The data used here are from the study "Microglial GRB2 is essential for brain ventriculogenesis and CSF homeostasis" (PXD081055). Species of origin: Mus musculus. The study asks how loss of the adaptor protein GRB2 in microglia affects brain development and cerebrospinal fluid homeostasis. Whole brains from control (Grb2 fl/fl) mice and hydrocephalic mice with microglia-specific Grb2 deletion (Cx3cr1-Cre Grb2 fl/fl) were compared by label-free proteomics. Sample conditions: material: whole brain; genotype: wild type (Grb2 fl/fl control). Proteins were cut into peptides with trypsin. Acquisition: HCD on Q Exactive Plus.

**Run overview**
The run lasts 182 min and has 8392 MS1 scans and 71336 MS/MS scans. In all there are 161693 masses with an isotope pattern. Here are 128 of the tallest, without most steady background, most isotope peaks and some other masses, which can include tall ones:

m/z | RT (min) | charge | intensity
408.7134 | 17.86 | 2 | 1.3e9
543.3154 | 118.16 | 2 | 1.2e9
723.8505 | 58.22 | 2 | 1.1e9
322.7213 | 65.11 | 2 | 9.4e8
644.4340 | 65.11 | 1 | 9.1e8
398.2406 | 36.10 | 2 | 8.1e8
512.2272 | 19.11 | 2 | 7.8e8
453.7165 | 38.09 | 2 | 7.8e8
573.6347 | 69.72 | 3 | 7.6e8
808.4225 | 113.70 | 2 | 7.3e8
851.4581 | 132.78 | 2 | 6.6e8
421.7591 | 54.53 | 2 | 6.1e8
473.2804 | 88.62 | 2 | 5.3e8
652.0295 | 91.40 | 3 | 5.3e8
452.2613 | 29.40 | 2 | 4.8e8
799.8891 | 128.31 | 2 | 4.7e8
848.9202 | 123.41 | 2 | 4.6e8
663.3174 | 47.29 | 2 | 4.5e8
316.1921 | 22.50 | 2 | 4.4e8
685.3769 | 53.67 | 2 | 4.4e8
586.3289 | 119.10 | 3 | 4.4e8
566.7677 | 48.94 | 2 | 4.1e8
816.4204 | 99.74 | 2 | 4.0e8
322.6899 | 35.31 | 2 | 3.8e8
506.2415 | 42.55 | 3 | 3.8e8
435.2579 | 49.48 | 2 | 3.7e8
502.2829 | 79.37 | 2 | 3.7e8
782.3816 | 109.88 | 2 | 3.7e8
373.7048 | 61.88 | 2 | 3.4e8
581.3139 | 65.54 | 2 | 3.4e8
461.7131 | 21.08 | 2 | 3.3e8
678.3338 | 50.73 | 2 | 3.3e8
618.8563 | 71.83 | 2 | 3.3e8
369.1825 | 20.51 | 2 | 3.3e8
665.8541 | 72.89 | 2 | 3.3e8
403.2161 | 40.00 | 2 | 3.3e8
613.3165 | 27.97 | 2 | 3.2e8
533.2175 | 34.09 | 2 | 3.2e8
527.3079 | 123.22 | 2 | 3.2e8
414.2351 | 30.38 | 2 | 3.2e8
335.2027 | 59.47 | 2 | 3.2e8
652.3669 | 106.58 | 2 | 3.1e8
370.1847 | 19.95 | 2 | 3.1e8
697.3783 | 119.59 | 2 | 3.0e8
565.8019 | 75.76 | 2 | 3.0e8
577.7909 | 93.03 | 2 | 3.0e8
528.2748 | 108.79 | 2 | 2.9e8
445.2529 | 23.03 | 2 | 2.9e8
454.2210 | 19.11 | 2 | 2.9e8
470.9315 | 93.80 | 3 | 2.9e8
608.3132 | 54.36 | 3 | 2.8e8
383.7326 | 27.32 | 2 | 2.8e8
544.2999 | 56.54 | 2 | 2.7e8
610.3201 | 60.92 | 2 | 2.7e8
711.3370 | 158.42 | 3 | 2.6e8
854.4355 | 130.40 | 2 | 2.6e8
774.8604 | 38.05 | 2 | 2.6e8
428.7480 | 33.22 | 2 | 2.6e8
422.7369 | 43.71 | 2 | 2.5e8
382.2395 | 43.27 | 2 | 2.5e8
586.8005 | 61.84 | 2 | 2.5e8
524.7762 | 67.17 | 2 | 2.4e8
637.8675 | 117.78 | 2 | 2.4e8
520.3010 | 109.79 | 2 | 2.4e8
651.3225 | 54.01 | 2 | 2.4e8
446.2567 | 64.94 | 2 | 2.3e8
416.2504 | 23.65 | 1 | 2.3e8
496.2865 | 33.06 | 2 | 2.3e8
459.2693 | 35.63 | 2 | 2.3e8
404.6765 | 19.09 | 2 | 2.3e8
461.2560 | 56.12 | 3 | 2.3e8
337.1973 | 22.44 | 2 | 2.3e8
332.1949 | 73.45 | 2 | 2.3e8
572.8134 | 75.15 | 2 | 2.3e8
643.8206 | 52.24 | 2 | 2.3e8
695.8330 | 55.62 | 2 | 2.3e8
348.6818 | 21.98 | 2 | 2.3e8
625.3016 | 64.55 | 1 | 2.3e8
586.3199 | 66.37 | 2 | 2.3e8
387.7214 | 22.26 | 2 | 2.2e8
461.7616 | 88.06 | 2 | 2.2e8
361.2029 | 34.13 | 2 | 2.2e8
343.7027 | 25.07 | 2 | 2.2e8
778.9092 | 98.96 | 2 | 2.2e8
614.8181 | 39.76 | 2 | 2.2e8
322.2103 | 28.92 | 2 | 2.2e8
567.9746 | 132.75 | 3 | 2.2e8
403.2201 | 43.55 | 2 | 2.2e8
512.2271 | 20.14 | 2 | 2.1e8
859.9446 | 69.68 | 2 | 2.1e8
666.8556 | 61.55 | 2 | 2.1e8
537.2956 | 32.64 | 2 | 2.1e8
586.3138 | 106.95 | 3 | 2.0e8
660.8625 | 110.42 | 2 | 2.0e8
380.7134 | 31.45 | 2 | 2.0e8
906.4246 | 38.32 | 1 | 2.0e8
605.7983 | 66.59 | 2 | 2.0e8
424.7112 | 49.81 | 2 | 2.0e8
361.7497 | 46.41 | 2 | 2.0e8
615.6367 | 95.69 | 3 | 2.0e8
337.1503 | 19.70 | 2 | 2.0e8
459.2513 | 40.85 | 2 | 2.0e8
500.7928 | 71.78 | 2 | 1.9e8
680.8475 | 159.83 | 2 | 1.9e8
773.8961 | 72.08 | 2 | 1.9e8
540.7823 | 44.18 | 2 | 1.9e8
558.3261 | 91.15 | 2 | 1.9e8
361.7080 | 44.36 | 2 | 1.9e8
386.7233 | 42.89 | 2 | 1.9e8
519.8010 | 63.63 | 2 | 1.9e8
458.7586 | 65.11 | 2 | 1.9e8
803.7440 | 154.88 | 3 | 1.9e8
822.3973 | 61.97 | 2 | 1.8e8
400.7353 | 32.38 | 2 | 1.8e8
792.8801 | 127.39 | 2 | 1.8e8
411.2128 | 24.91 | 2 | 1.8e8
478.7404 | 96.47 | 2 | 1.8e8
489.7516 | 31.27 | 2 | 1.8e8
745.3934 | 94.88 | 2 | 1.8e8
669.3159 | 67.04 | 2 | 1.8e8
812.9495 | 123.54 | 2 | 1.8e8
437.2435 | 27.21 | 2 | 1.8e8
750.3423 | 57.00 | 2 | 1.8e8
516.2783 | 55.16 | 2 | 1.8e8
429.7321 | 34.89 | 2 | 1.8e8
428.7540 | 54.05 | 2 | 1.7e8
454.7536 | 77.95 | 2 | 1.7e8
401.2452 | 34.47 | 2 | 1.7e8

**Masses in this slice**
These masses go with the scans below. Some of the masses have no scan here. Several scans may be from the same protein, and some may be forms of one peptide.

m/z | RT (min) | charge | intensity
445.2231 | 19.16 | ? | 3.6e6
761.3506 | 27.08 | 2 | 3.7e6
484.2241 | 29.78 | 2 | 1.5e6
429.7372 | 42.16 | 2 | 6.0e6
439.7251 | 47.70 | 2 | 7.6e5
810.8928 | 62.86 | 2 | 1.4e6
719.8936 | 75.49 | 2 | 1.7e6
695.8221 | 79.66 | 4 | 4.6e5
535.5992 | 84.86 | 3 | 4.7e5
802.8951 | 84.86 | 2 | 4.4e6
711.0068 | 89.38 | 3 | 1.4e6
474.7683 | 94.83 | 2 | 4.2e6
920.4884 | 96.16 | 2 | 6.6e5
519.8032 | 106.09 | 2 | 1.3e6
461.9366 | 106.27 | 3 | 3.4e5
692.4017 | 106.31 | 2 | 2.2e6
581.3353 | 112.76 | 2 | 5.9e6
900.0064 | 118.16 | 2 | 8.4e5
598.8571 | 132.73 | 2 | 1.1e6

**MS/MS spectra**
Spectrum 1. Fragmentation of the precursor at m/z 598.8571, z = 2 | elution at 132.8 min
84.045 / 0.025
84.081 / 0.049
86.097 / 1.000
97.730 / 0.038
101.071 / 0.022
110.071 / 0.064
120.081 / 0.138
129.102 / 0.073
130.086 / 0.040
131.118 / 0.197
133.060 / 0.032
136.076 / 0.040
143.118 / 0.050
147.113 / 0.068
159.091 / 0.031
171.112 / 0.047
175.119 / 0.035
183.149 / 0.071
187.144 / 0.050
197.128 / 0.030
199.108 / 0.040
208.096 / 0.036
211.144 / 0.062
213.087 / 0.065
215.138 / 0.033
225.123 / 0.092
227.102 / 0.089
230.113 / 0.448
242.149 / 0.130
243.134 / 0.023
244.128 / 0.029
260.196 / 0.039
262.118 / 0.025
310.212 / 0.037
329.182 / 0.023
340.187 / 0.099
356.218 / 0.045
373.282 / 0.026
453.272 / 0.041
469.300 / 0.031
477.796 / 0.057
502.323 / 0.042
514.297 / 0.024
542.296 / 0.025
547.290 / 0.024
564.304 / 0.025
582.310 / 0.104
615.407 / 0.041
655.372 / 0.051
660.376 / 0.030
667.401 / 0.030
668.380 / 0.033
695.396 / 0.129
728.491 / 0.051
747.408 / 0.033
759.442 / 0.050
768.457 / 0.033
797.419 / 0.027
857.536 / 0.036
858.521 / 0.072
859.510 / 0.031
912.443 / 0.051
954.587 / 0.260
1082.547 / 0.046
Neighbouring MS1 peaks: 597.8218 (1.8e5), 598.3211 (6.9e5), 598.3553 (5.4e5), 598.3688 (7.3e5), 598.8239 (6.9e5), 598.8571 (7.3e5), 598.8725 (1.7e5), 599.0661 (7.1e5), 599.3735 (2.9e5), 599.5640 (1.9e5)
Peptide matches:
1. IQ[+0.9840]PEILELIK (confident, 98%)
Protein: Engulfment and cell motility protein 2 (Elmo2, Q8BHL5) (or a close relative)
Assignments: 84.045 is Imm-E-H2O, 84.081 is Imm-K-NH3, 86.097 is Imm-L/I, 129.102 is y1-H2O, 130.086 is y1-NH3, 147.113 is y1, 199.108 is int Q[+0.9840]P-CO, 215.138 is a2, 225.123 is b2-H2O, 227.102 is int Q[+0.9840]P, 243.134 is b2, 260.196 is y2, 340.187 is b3, 356.218 is int EIL, 373.282 is y3, 453.272 is int PEIL, 469.300 is int ILEL, 477.796 is y8²⁺, 502.323 is y4, 564.304 is b5-H2O, 582.310 is b5, 615.407 is y5, 667.401 is a6, 695.396 is b6, 728.491 is y6, 857.536 is y7, 954.587 is y8

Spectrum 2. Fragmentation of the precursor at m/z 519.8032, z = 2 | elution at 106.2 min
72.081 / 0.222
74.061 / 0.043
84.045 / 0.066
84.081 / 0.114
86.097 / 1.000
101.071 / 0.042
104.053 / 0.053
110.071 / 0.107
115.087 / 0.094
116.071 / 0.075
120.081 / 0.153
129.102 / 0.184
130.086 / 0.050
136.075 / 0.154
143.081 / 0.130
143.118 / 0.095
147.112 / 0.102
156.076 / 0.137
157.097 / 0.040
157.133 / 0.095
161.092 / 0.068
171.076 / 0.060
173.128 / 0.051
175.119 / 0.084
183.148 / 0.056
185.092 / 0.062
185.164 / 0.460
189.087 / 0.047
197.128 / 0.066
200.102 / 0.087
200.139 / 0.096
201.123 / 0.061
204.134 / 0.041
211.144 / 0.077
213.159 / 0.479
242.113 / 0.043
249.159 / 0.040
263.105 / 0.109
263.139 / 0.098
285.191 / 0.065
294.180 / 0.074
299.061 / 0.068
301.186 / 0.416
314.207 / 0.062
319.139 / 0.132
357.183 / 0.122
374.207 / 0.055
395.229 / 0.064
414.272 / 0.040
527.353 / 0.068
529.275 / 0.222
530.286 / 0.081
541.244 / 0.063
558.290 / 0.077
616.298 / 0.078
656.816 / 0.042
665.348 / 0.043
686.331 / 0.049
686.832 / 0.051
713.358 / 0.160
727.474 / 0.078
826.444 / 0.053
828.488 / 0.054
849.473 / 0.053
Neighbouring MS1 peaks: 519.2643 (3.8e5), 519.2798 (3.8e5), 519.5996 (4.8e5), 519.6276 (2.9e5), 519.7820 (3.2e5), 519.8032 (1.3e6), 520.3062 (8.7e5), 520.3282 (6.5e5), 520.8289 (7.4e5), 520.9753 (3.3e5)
Peptide matches:
1. LVLPSPLYH (confident, 99%)
Protein: Medium-chain acyl-CoA ligase ACSF2, mitochondrial (Acsf2, Q8VCW8)
Assignments: 72.081 is Imm-V, 86.097 is Imm-L/I, 110.071 is Imm-H, 136.075 is Imm-Y, 156.076 is y1, 157.097 is int PS-CO, 183.148 is int LP-CO, 185.092 is int PS, 185.164 is a2, 211.144 is int LP, 213.159 is b2, 319.139 is y2, 357.183 is y6²⁺, 374.207 is int PLY, 395.229 is int LPSP, 529.275 is y4, 558.290 is int PSPLY, 713.358 is y6, 826.444 is y7

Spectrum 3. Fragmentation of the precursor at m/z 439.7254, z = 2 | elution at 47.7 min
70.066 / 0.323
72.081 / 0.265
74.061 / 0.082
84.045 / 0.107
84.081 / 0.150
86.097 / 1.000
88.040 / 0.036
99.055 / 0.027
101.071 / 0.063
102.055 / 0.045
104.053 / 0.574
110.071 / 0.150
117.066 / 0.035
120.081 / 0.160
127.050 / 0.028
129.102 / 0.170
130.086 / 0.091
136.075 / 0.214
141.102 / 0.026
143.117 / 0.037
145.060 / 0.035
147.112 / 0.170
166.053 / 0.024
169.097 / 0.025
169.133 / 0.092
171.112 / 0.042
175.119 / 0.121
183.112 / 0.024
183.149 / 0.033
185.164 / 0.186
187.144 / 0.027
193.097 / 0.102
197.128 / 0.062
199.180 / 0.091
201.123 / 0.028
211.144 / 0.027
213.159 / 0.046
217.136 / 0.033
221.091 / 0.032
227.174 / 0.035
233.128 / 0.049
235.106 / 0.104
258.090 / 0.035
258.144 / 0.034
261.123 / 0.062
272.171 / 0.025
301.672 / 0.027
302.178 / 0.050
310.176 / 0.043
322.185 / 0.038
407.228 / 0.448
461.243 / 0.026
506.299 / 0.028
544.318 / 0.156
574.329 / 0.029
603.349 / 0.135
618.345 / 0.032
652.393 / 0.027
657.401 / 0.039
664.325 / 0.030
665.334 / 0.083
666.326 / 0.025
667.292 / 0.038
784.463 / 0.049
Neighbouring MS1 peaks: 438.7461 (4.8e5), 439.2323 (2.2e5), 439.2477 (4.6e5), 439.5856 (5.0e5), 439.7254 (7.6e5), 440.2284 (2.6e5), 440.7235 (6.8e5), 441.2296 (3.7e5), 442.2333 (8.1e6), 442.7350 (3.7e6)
Peptide matches:
1. GSMPVPYK (confident, 99%)
Protein: GTP-binding protein REM 2 (Rem2, Q8VEL9)
Assignments: 70.066 is Imm-P, 72.081 is Imm-V, 84.081 is Imm-K-NH3, 104.053 is Imm-M, 117.066 is a2, 127.050 is b2-H2O, 129.102 is y1-H2O, 130.086 is y1-NH3, 136.075 is Imm-Y, 145.060 is b2, 147.112 is y1, 258.090 is b3-H2O, 302.178 is y5²⁺, 310.176 is y2, 407.228 is y3, 506.299 is y4, 603.349 is y5

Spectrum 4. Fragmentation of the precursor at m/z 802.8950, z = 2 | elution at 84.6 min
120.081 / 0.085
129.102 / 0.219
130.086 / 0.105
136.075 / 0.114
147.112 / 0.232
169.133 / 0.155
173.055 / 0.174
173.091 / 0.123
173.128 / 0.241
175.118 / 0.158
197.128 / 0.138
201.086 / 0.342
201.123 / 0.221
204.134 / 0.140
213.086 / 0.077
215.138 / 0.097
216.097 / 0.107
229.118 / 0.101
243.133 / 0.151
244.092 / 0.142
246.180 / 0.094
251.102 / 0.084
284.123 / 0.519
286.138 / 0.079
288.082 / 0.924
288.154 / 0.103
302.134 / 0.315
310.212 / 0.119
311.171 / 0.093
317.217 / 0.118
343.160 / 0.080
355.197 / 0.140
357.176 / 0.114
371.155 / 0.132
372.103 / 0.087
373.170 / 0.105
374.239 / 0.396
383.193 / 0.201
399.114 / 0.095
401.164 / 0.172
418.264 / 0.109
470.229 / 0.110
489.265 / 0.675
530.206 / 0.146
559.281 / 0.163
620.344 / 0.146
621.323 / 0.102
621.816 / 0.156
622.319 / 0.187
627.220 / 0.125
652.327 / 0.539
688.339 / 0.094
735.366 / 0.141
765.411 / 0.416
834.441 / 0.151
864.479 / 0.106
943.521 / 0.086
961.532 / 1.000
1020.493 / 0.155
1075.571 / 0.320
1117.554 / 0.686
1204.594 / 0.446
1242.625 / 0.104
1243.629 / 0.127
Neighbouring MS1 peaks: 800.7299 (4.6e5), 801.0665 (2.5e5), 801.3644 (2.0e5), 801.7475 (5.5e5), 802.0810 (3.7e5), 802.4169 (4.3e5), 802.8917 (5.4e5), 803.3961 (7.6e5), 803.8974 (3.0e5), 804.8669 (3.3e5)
Peptide matches:
1. AETVSPGEVDAMTLGK (confident, 99%)
Protein: G protein-regulated inducer of neurite outgrowth 1 (Gprin1, Q3UNH4)
Assignments: 129.102 is y1-H2O, 130.086 is y1-NH3, 147.112 is y1, 173.091 is a2, 201.086 is b2, 204.134 is y2, 284.123 is b3-H2O, 286.138 is int GEV, 288.154 is int TVS, 302.134 is b3, 317.217 is y3, 371.155 is int SPGE, 383.193 is b4-H2O, 401.164 is int GEVD, 418.264 is y4, 470.229 is b5-H2O, 559.281 is y11²⁺, 620.344 is y6, 652.327 is y13²⁺, 735.366 is y7, 834.441 is y8, 1020.493 is y10, 1117.554 is y11, 1204.594 is y12

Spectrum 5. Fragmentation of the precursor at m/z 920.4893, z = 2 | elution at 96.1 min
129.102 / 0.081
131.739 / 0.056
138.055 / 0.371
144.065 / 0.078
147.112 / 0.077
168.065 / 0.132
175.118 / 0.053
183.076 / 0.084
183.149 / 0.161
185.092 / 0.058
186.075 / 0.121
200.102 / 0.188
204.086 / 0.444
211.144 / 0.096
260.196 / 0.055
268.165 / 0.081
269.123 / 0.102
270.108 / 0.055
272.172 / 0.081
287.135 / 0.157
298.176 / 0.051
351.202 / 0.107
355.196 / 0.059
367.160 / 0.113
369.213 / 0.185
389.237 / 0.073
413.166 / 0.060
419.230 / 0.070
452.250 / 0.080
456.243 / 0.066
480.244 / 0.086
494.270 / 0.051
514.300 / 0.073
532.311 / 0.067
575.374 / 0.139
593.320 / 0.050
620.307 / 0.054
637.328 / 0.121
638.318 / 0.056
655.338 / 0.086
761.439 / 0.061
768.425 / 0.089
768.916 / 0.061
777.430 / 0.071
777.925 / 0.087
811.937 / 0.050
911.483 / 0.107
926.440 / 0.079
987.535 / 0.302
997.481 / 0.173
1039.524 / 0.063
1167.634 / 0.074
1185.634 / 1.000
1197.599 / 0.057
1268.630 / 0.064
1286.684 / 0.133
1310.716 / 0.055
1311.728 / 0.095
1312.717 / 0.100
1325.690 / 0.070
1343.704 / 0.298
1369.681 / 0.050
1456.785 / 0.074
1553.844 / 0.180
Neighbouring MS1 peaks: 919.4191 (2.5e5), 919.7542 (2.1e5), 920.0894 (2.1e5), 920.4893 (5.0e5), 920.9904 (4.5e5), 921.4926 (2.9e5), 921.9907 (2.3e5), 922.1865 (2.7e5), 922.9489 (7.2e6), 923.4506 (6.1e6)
Peptide matches:
1. QASPLGTPTPEADTTLLK (confident, 99%)
Protein: GTP-binding protein REM 2 (Rem2, Q8VEL9)
Assignments: 129.102 is y1-H2O, 147.112 is y1, 183.076 is b2-NH3, 183.149 is int PL-CO, 185.092 is int SP, 200.102 is b2, 211.144 is int PL, 260.196 is y2, 268.165 is int PLG, 269.123 is b3-H2O, 270.108 is b3-NH3, 287.135 is b3, 298.176 is int SPL, 355.196 is int SPLG, 367.160 is b4-NH3, 369.213 is int ASPL, 413.166 is int PEAD, 480.244 is b5-NH3, 494.270 is y9²⁺, 575.374 is y5, 593.320 is y11²⁺, 637.328 is b7-H2O, 638.318 is b7-NH3, 655.338 is b7, 761.439 is y7, 768.425 is y15-H2O²⁺, 768.916 is y15-NH3²⁺, 777.430 is y15²⁺, 811.937 is y16-H2O²⁺, 911.483 is prec-H2O²⁺, 987.535 is y9, 1167.634 is y11-H2O, 1185.634 is y11, 1286.684 is y12, 1325.690 is y13-H2O, 1343.704 is y13, 1456.785 is y14, 1553.844 is y15

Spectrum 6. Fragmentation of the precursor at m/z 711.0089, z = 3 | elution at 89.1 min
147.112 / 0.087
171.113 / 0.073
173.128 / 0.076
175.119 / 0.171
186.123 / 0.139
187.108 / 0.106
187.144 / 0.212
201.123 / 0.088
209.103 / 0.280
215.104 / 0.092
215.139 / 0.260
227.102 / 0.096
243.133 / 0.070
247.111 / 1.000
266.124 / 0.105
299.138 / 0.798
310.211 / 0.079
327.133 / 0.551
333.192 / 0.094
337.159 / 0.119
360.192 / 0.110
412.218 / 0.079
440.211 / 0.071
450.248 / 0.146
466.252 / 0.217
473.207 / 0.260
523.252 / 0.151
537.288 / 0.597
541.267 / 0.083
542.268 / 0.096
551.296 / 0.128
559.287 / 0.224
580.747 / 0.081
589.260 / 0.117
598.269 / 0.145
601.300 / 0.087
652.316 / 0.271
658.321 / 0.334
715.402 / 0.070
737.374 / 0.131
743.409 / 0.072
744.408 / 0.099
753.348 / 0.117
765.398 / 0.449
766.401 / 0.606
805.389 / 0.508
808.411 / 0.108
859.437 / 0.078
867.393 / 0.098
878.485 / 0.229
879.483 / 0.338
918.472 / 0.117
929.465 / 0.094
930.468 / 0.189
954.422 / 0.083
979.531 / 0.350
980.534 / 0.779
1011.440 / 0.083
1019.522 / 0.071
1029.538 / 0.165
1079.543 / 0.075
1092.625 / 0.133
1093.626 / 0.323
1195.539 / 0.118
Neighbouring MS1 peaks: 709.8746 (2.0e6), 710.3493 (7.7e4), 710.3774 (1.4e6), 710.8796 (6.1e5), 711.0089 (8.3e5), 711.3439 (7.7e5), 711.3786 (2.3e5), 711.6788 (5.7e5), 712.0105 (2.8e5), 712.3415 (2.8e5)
Peptide matches:
1. AHGALTSDNSGTTLFGKPEPM (confident, 99%)
Protein: G protein-regulated inducer of neurite outgrowth 1 (Gprin1, Q3UNH4)
Assignments: 209.103 is b2, 247.111 is y2, 266.124 is b3, 333.192 is int FGK, 337.159 is b4, 412.218 is int GKPE, 450.248 is b5, 473.207 is y4, 551.296 is b6, 598.269 is b13-H2O²⁺, 601.300 is y5, 658.321 is y6, 753.348 is b8, 805.389 is y7, 867.393 is b9, 918.472 is y8, 954.422 is b10, 1011.440 is b11, 1019.522 is y9, 1195.539 is b13-H2O

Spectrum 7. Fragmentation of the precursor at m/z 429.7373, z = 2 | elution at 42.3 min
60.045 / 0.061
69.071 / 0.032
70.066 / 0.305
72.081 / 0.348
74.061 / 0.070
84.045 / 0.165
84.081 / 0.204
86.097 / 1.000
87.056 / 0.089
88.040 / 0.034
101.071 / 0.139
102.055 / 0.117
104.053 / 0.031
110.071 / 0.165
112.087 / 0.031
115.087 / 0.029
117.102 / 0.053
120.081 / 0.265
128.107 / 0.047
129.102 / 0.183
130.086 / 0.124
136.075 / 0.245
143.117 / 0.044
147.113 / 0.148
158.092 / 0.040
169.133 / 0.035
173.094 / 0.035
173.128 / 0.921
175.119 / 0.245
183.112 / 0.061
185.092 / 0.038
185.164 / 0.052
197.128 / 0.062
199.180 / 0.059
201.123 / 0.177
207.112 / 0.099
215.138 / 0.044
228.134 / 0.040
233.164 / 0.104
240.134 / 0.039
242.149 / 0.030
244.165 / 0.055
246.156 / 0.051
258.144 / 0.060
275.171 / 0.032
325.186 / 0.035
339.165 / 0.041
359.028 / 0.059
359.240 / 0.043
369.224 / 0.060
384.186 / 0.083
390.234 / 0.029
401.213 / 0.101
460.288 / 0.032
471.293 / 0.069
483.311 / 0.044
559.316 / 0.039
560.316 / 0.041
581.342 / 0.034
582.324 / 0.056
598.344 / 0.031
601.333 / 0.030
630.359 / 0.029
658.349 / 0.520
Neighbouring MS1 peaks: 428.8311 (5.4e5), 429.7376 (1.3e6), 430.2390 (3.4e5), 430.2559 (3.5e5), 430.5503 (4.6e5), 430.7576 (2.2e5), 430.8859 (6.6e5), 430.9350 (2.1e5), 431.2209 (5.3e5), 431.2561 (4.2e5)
Peptide matches:
1. SIGSLPER (fairly confident, 90%)
Protein: G protein-regulated inducer of neurite outgrowth 1 (Gprin1, Q3UNH4)
Assignments: 60.045 is a1, 70.066 is Imm-P, 84.045 is Imm-E-H2O, 86.097 is Imm-L/I, 102.055 is Imm-E, 112.087 is Imm-R-NH3, 158.092 is y1-NH3, 173.128 is a2, 175.119 is y1, 183.112 is b2-H2O, 201.123 is b2, 240.134 is b3-H2O, 258.144 is b3, 384.186 is y3-NH3, 401.213 is y3, 601.333 is y5, 658.349 is y6

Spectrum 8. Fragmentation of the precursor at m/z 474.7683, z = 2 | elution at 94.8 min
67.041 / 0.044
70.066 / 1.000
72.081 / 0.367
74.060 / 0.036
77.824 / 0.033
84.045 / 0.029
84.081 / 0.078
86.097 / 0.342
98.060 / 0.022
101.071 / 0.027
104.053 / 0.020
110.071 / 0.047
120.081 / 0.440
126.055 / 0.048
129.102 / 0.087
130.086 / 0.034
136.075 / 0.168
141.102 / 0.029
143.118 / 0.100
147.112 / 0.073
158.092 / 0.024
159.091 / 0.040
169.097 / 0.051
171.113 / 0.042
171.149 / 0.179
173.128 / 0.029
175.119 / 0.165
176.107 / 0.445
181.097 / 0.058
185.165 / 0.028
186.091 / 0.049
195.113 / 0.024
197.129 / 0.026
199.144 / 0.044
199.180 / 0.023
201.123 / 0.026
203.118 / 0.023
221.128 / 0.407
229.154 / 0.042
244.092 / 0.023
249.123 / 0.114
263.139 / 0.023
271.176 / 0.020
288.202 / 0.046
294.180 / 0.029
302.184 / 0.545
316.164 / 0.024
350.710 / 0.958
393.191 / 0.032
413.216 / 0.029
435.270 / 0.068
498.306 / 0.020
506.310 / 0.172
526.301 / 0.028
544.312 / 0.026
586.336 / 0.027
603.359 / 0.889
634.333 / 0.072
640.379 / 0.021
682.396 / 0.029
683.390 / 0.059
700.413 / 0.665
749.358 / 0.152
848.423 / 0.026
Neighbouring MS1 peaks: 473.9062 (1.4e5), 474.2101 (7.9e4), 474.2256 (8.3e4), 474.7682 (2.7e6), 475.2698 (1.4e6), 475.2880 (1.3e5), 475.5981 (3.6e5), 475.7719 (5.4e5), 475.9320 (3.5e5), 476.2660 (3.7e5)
Peptide matches:
1. FTPPAFIR (confident, 99%)
Protein: PHD finger protein 24 (Phf24, Q80TL4)
Assignments: 70.066 is Imm-P, 74.060 is Imm-T, 86.097 is Imm-L/I, 120.081 is Imm-F, 141.102 is int PA-CO, 158.092 is y1-NH3, 169.097 is int PA, 175.119 is y1, 195.113 is int PP, 221.128 is a2, 249.123 is b2, 271.176 is y2-NH3, 288.202 is y2, 302.184 is y5²⁺, 316.164 is int PAF, 350.710 is y6²⁺, 413.216 is int PPAF, 435.270 is y3, 506.310 is y4, 526.301 is int PPAFI, 586.336 is y5-NH3, 603.359 is y5, 683.390 is y6-NH3, 700.413 is y6

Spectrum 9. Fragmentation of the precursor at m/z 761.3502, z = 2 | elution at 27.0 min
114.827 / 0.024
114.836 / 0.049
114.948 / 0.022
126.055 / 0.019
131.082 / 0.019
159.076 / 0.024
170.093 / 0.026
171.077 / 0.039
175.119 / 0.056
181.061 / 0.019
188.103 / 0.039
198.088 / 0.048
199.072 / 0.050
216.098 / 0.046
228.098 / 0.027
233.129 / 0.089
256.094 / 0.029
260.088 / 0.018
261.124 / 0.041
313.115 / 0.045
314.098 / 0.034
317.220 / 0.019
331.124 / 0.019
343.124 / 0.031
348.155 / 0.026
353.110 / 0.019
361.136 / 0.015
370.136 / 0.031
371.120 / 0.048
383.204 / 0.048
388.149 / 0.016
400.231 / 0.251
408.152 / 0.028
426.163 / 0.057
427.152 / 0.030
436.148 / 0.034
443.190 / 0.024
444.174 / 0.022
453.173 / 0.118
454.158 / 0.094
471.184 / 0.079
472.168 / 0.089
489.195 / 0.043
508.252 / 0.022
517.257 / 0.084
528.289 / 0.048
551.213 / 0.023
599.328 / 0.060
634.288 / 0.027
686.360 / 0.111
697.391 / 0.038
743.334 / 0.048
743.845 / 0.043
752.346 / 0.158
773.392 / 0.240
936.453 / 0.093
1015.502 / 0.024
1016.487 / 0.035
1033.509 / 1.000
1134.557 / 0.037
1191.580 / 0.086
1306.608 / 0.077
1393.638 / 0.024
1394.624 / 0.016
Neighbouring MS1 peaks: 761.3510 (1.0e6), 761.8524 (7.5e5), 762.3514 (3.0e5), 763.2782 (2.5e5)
Peptide matches:
1. QSDGTPYSSAQPQR (confident, 99%)
Protein: G protein-regulated inducer of neurite outgrowth 1 (Gprin1, Q3UNH4)
Assignments: 131.082 is int GT-CO, 159.076 is int GT, 175.119 is y1, 188.103 is a2, 198.088 is b2-H2O, 199.072 is b2-NH3, 216.098 is b2, 233.129 is int PY-CO, 260.088 is int SDG, 261.124 is int PY, 313.115 is b3-H2O, 314.098 is b3-NH3, 331.124 is b3, 348.155 is int PYS, 361.136 is int SDGT, 370.136 is b4-H2O, 371.120 is b4-NH3, 383.204 is y3-NH3, 388.149 is b4, 400.231 is y3, 471.184 is b5-H2O, 472.168 is b5-NH3, 489.195 is b5, 508.252 is y9-H2O²⁺, 517.257 is y9²⁺, 528.289 is y4, 599.328 is y5, 634.288 is int PYSSAQ, 686.360 is y6, 752.346 is prec-H2O²⁺, 773.392 is y7, 936.453 is y8, 1015.502 is y9-H2O, 1016.487 is y9-NH3, 1033.509 is y9, 1134.557 is y10, 1191.580 is y11, 1306.608 is y12, 1393.638 is y13

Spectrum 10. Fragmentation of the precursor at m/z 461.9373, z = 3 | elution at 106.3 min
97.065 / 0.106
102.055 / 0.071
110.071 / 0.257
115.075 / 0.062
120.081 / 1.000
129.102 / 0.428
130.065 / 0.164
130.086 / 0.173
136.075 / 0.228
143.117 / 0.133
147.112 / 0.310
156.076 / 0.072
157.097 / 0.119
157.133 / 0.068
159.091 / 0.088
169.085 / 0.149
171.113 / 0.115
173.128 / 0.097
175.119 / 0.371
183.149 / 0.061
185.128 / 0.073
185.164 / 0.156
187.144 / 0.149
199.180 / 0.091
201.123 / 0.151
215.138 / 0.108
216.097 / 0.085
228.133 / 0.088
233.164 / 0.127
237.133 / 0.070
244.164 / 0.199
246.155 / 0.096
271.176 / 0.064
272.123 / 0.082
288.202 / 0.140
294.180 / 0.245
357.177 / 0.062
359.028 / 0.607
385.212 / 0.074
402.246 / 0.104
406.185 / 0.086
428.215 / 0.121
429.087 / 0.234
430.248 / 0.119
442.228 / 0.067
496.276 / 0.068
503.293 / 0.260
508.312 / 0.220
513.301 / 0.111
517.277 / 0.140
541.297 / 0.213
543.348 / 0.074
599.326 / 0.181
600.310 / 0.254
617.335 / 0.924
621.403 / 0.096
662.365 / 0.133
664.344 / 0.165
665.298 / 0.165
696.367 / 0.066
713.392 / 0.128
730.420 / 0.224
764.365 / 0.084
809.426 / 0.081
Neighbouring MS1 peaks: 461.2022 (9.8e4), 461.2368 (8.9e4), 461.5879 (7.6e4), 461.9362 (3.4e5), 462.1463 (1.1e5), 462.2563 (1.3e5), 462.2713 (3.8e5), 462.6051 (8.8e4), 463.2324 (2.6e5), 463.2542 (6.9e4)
Peptide matches:
1. LGVEAALINTNLR (confident, 99%)
Protein: Long-chain fatty acid transport protein 4 (Slc27a4, Q91VE0)
Assignments: 102.055 is Imm-E, 143.117 is a2, 171.113 is b2, 175.119 is y1, 271.176 is y2-NH3, 272.123 is int EAA, 288.202 is y2, 357.177 is int GVEA, 402.246 is y3, 503.293 is y4, 513.301 is a6, 541.297 is b6, 599.326 is y5-H2O, 600.310 is y5-NH3, 617.335 is y5, 713.392 is y6-NH3, 730.420 is y6

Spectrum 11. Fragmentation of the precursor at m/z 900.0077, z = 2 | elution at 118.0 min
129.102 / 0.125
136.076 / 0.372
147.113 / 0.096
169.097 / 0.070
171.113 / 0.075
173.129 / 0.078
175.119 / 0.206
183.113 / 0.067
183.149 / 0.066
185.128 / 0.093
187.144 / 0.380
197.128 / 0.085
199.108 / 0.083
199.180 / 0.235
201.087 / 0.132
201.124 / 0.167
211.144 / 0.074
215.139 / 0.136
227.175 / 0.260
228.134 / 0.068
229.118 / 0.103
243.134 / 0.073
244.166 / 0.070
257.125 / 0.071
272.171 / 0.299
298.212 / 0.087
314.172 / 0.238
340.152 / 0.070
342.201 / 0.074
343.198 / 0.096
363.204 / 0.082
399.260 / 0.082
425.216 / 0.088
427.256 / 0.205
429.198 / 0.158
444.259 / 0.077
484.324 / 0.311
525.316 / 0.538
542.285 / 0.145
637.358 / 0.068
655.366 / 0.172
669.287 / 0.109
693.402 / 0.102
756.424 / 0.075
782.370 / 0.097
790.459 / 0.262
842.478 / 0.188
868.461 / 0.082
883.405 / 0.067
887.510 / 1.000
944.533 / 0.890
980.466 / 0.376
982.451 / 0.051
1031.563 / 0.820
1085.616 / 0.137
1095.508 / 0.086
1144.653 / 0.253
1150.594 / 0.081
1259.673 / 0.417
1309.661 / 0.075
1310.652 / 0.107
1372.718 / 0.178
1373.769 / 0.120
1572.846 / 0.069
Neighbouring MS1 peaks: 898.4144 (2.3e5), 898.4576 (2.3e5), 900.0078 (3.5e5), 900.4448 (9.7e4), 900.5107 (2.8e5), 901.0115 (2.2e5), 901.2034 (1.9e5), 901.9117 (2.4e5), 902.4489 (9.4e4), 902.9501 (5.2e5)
Peptide matches:
1. LLAELDLSGPPPAPGVPR (confident, 99%)
Protein: GTP-binding protein REM 2 (Rem2, Q8VEL9)
Assignments: 169.097 is int PA, 173.129 is int LS-CO, 175.119 is y1, 183.113 is int LS-H2O, 185.128 is int LA, 197.128 is int VP, 199.180 is a2, 201.087 is int AE, 201.124 is int LS, 215.139 is int EL-CO, 227.175 is b2, 229.118 is int LD, 243.134 is int EL, 272.171 is y2, 298.212 is b3, 314.172 is int LAE, 342.201 is int LDL, 363.204 is int PPPA, 399.260 is a4, 427.256 is b4, 429.198 is int AELD, 444.259 is y9²⁺, 525.316 is y5, 637.358 is b6-H2O, 655.366 is b6, 693.402 is y7, 790.459 is y8, 887.510 is y9, 944.533 is y10, 1031.563 is y11, 1144.653 is y12, 1259.673 is y13, 1572.846 is y16

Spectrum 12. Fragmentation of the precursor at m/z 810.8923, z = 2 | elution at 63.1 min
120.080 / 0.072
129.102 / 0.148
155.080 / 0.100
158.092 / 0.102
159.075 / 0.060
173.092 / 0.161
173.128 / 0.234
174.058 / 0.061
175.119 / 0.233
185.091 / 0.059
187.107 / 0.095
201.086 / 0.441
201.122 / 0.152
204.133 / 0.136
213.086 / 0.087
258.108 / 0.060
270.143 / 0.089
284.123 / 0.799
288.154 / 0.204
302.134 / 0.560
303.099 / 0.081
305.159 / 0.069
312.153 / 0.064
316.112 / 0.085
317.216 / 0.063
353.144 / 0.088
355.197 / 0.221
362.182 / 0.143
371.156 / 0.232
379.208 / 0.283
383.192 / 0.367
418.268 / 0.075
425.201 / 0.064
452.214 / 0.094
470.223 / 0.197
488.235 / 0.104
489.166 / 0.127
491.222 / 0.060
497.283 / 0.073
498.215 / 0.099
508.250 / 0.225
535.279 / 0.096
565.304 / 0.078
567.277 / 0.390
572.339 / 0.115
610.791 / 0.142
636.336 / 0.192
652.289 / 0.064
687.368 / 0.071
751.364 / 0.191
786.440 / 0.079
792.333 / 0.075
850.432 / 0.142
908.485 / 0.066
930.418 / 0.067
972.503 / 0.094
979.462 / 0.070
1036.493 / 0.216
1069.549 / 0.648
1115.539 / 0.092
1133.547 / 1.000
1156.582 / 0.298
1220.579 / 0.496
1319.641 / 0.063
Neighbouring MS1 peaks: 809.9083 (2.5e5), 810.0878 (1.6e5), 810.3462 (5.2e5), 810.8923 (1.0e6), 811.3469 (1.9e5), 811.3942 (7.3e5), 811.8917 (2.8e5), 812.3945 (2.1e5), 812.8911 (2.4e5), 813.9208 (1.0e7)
Compared with scan 4, this peptide measures about 15.99 Da heavier. The peaks in common include scan 4's b2, b3, y2, y3 and y4. Shifted by that mass: scan 4's y6 to 636.336, y7 to 751.364, y8 to 850.432, y10 to 1036.493, y11 to 1133.547.
Peptide matches:
1. AETVSPGEVDAM[+15.9949]TLGK (confident, 99%)
Protein: G protein-regulated inducer of neurite outgrowth 1 (Gprin1, Q3UNH4)
Assignments: 129.102 is y1-H2O, 155.080 is int PG, 173.092 is a2, 173.128 is int TV-CO, 185.091 is int SP, 187.107 is y2-NH3, 201.086 is b2, 201.122 is int TV, 204.133 is y2, 270.143 is int TVS-H2O, 284.123 is b3-H2O, 288.154 is int TVS, 302.134 is b3, 317.216 is y3, 371.156 is int SPGE, 383.192 is b4-H2O, 418.268 is y4, 470.223 is b5-H2O, 488.235 is b5, 498.215 is int PGEVD, 535.279 is y11-CH4SO²⁺, 565.304 is y5, 567.277 is y11²⁺, 572.339 is y6-CH4SO, 610.791 is y12²⁺, 636.336 is y6, 687.368 is y7-CH4SO, 751.364 is y7, 850.432 is y8, 972.503 is y10-CH4SO, 1036.493 is y10, 1069.549 is y11-CH4SO, 1115.539 is y11-H2O, 1133.547 is y11, 1156.582 is y12-CH4SO, 1220.579 is y12, 1319.641 is y13

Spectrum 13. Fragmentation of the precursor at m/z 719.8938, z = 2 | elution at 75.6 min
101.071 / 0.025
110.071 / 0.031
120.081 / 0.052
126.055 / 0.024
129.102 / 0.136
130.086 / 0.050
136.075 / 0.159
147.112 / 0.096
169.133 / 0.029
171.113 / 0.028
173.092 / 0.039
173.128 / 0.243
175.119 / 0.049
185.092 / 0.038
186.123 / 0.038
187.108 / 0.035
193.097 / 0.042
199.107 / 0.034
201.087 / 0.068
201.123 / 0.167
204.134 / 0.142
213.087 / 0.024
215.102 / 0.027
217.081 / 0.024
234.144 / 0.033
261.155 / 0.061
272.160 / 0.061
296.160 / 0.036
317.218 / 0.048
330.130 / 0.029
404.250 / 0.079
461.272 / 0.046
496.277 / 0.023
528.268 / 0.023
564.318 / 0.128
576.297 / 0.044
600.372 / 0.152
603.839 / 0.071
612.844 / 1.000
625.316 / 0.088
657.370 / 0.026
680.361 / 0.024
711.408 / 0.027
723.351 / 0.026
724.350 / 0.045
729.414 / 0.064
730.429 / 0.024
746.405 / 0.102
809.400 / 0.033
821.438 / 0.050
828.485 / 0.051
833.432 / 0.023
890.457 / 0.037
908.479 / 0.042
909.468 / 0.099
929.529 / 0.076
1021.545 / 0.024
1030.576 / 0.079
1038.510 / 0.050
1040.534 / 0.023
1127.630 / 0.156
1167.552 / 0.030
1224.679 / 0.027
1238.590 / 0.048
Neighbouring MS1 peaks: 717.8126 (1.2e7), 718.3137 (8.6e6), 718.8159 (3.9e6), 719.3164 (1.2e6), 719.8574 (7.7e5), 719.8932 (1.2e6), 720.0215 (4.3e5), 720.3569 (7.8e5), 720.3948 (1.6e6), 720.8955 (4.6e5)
Peptide matches:
1. VDPPTTVEPVSLGK (confident, 99%)
Protein: G protein-regulated inducer of neurite outgrowth 1 (Gprin1, Q3UNH4)
Assignments: 129.102 is y1-H2O, 130.086 is y1-NH3, 147.112 is y1, 171.113 is int LG, 173.128 is int TV-CO, 185.092 is int DP-CO, 186.123 is y2-H2O, 187.108 is a2, 199.107 is int PT, 201.123 is int TV, 204.134 is y2, 213.087 is int DP, 215.102 is b2, 296.160 is int PPT, 317.218 is y3, 404.250 is y4, 496.277 is int PPTTV, 528.268 is int PTTVE, 564.318 is y11²⁺, 600.372 is y6, 603.839 is y12-H2O²⁺, 612.844 is y12²⁺, 625.316 is int PPTTVE, 711.408 is y7-H2O, 729.414 is y7, 828.485 is y8, 929.529 is y9, 1030.576 is y10, 1127.630 is y11, 1224.679 is y12

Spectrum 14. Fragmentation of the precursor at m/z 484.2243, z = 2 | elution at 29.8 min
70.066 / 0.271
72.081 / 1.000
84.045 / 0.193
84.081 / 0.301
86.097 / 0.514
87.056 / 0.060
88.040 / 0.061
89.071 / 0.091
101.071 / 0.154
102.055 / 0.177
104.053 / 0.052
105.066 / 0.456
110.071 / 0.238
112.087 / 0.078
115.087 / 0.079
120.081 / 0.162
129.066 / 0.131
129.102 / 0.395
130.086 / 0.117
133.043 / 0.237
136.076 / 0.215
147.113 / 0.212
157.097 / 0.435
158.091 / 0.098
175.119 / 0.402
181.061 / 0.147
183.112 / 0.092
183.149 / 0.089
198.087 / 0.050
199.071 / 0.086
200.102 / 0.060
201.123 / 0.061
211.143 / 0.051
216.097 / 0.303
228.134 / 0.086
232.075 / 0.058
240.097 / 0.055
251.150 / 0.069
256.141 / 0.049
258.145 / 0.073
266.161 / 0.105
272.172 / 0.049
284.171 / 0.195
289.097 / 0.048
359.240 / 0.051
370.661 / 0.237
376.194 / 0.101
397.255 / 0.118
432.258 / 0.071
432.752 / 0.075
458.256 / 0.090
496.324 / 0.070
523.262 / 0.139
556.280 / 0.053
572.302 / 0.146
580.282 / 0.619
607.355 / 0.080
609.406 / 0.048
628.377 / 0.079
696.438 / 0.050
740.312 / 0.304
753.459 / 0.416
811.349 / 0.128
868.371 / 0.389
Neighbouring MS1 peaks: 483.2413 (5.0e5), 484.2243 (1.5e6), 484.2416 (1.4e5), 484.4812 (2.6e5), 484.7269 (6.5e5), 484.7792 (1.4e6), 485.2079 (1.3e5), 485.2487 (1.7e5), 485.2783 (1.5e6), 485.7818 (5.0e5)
Peptide matches:
1. VGAC[+57.0215]GFNSR (confident, 99%)
Protein: Long-chain fatty acid transport protein 4 (Slc27a4, Q91VE0)
Assignments: 72.081 is Imm-V, 87.056 is Imm-N, 101.071 is int GA-CO, 112.087 is Imm-R-NH3, 120.081 is Imm-F, 129.066 is int GA, 129.102 is a2, 133.043 is Imm-C(cam), 157.097 is b2, 158.091 is y1-NH3, 175.119 is y1, 228.134 is b3, 232.075 is int AC[+57.0215], 289.097 is int GAC[+57.0215], 370.661 is y6²⁺, 376.194 is y3, 523.262 is y4, 580.282 is y5, 740.312 is y6, 811.349 is y7, 868.371 is y8
Probably co-isolated: SQGSLVLHK/2 at m/z 484.78, with 147.113 is y1, 216.097 is b2, 284.171 is y2, 397.255 is y3, 496.324 is y4, 572.302 is b6, 609.406 is y5, 696.438 is y6, 753.459 is y7

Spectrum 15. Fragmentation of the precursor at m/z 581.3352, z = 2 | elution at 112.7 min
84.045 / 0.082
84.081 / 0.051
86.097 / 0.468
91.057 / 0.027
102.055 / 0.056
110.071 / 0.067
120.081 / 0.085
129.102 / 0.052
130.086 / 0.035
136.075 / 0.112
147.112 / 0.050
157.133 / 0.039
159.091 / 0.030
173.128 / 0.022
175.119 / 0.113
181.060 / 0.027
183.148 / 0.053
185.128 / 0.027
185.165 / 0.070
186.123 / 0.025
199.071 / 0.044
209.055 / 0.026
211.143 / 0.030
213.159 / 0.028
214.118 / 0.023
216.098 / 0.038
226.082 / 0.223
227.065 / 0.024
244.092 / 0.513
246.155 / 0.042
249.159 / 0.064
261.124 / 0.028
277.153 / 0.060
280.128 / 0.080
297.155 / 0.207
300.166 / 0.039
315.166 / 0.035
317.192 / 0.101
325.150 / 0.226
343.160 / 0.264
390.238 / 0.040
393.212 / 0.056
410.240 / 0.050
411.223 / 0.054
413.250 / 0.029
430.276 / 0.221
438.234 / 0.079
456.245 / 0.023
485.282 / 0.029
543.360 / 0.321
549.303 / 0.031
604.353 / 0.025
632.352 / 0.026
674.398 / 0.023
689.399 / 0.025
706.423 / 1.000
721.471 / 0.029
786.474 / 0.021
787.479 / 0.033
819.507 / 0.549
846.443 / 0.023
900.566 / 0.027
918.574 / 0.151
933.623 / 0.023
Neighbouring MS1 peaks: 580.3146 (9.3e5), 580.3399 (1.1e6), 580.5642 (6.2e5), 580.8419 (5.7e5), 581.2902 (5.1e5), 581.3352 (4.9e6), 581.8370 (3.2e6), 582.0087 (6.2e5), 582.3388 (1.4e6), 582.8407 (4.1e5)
Peptide matches:
1. ENVIYILAAR (confident, 99%)
Protein: PHD finger protein 24 (Phf24, Q80TL4)
Assignments: 84.045 is Imm-E-H2O, 86.097 is Imm-L/I, 102.055 is a1, 136.075 is Imm-Y, 157.133 is int LA-CO, 175.119 is y1, 185.128 is int LA, 185.165 is int VI-CO, 186.123 is int NV-CO, 213.159 is int VI, 214.118 is int NV, 216.098 is a2, 226.082 is b2-H2O, 227.065 is b2-NH3, 244.092 is b2, 246.155 is y2, 249.159 is int IY-CO, 277.153 is int IY, 300.166 is y3-NH3, 315.166 is a3, 317.192 is y3, 325.150 is b3-H2O, 343.160 is b3, 390.238 is int IYI, 413.250 is y4-NH3, 430.276 is y4, 438.234 is b4-H2O, 456.245 is b4, 543.360 is y5, 689.399 is y6-NH3, 706.423 is y6, 819.507 is y7, 918.574 is y8

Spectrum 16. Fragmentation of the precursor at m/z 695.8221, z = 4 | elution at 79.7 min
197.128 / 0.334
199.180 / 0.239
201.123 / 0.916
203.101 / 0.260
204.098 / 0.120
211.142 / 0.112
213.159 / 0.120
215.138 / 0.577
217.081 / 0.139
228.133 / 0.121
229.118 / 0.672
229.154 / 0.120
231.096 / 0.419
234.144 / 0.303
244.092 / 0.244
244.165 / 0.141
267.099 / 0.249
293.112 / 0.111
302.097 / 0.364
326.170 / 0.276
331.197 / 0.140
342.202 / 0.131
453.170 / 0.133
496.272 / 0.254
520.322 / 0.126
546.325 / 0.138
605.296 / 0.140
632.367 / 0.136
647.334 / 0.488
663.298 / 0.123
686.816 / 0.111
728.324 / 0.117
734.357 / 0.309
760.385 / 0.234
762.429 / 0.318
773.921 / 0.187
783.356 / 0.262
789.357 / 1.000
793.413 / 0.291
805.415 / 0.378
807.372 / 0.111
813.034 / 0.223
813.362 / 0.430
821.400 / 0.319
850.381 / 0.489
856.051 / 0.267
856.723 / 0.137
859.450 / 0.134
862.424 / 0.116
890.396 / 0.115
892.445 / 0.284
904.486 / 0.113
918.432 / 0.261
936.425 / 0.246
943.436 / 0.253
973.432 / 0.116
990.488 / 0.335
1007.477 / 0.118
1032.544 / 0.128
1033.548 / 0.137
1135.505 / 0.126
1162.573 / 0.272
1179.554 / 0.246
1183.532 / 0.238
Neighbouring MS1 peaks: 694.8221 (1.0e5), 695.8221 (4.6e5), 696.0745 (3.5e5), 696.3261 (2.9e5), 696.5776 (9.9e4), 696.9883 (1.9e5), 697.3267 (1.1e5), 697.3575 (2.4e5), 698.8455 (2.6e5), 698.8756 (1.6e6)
Peptide matches: no peptide assigned

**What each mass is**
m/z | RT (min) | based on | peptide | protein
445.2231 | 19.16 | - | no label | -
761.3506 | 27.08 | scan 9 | QSDGTPYSSAQPQR | Gprin1
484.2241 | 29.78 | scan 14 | VGAC[+57.0215]GFNSR | Slc27a4
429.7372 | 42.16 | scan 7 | SIGSLPER | Gprin1
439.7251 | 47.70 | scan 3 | GSMPVPYK | Rem2
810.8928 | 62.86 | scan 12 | AETVSPGEVDAM[+15.9949]TLGK | Gprin1
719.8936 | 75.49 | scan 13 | VDPPTTVEPVSLGK | Gprin1
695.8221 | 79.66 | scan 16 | no label | -
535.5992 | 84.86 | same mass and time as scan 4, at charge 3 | AETVSPGEVDAMTLGK | Gprin1
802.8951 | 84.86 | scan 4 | AETVSPGEVDAMTLGK | Gprin1
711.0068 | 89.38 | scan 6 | AHGALTSDNSGTTLFGKPEPM | Gprin1
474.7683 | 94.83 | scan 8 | FTPPAFIR | Phf24
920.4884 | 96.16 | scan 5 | QASPLGTPTPEADTTLLK | Rem2
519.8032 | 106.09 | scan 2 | LVLPSPLYH | Acsf2
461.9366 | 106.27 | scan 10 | LGVEAALINTNLR | Slc27a4
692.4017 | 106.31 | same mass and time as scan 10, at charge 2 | LGVEAALINTNLR | Slc27a4
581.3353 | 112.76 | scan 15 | ENVIYILAAR | Phf24
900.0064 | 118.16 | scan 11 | LLAELDLSGPPPAPGVPR | Rem2
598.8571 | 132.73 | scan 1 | IQ[+0.9840]PEILELIK | Elmo2 (or a close relative)

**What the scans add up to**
- Scans 3, 5 and 11: 3 peptides of GTP-binding protein REM 2 (Rem2, Q8VEL9). These scans cover residues 25-42, 48-65 and 68-75 of its 341 residues.
- Scans 4, 6, 7, 9, 12 and 13: 5 peptides of G protein-regulated inducer of neurite outgrowth 1 (Gprin1, Q3UNH4). These scans cover residues 65-85, 491-506, 602-615, 648-661 and 665-672 of its 932 residues.
- Scans 8 and 15: 2 peptides of PHD finger protein 24 (Phf24, Q80TL4). These scans cover residues 99-106 and 379-388 of its 400 residues.
- Scans 10 and 14: 2 peptides of Long-chain fatty acid transport protein 4 (Slc27a4, Q91VE0). These scans cover residues 149-161 and 400-408 of its 643 residues.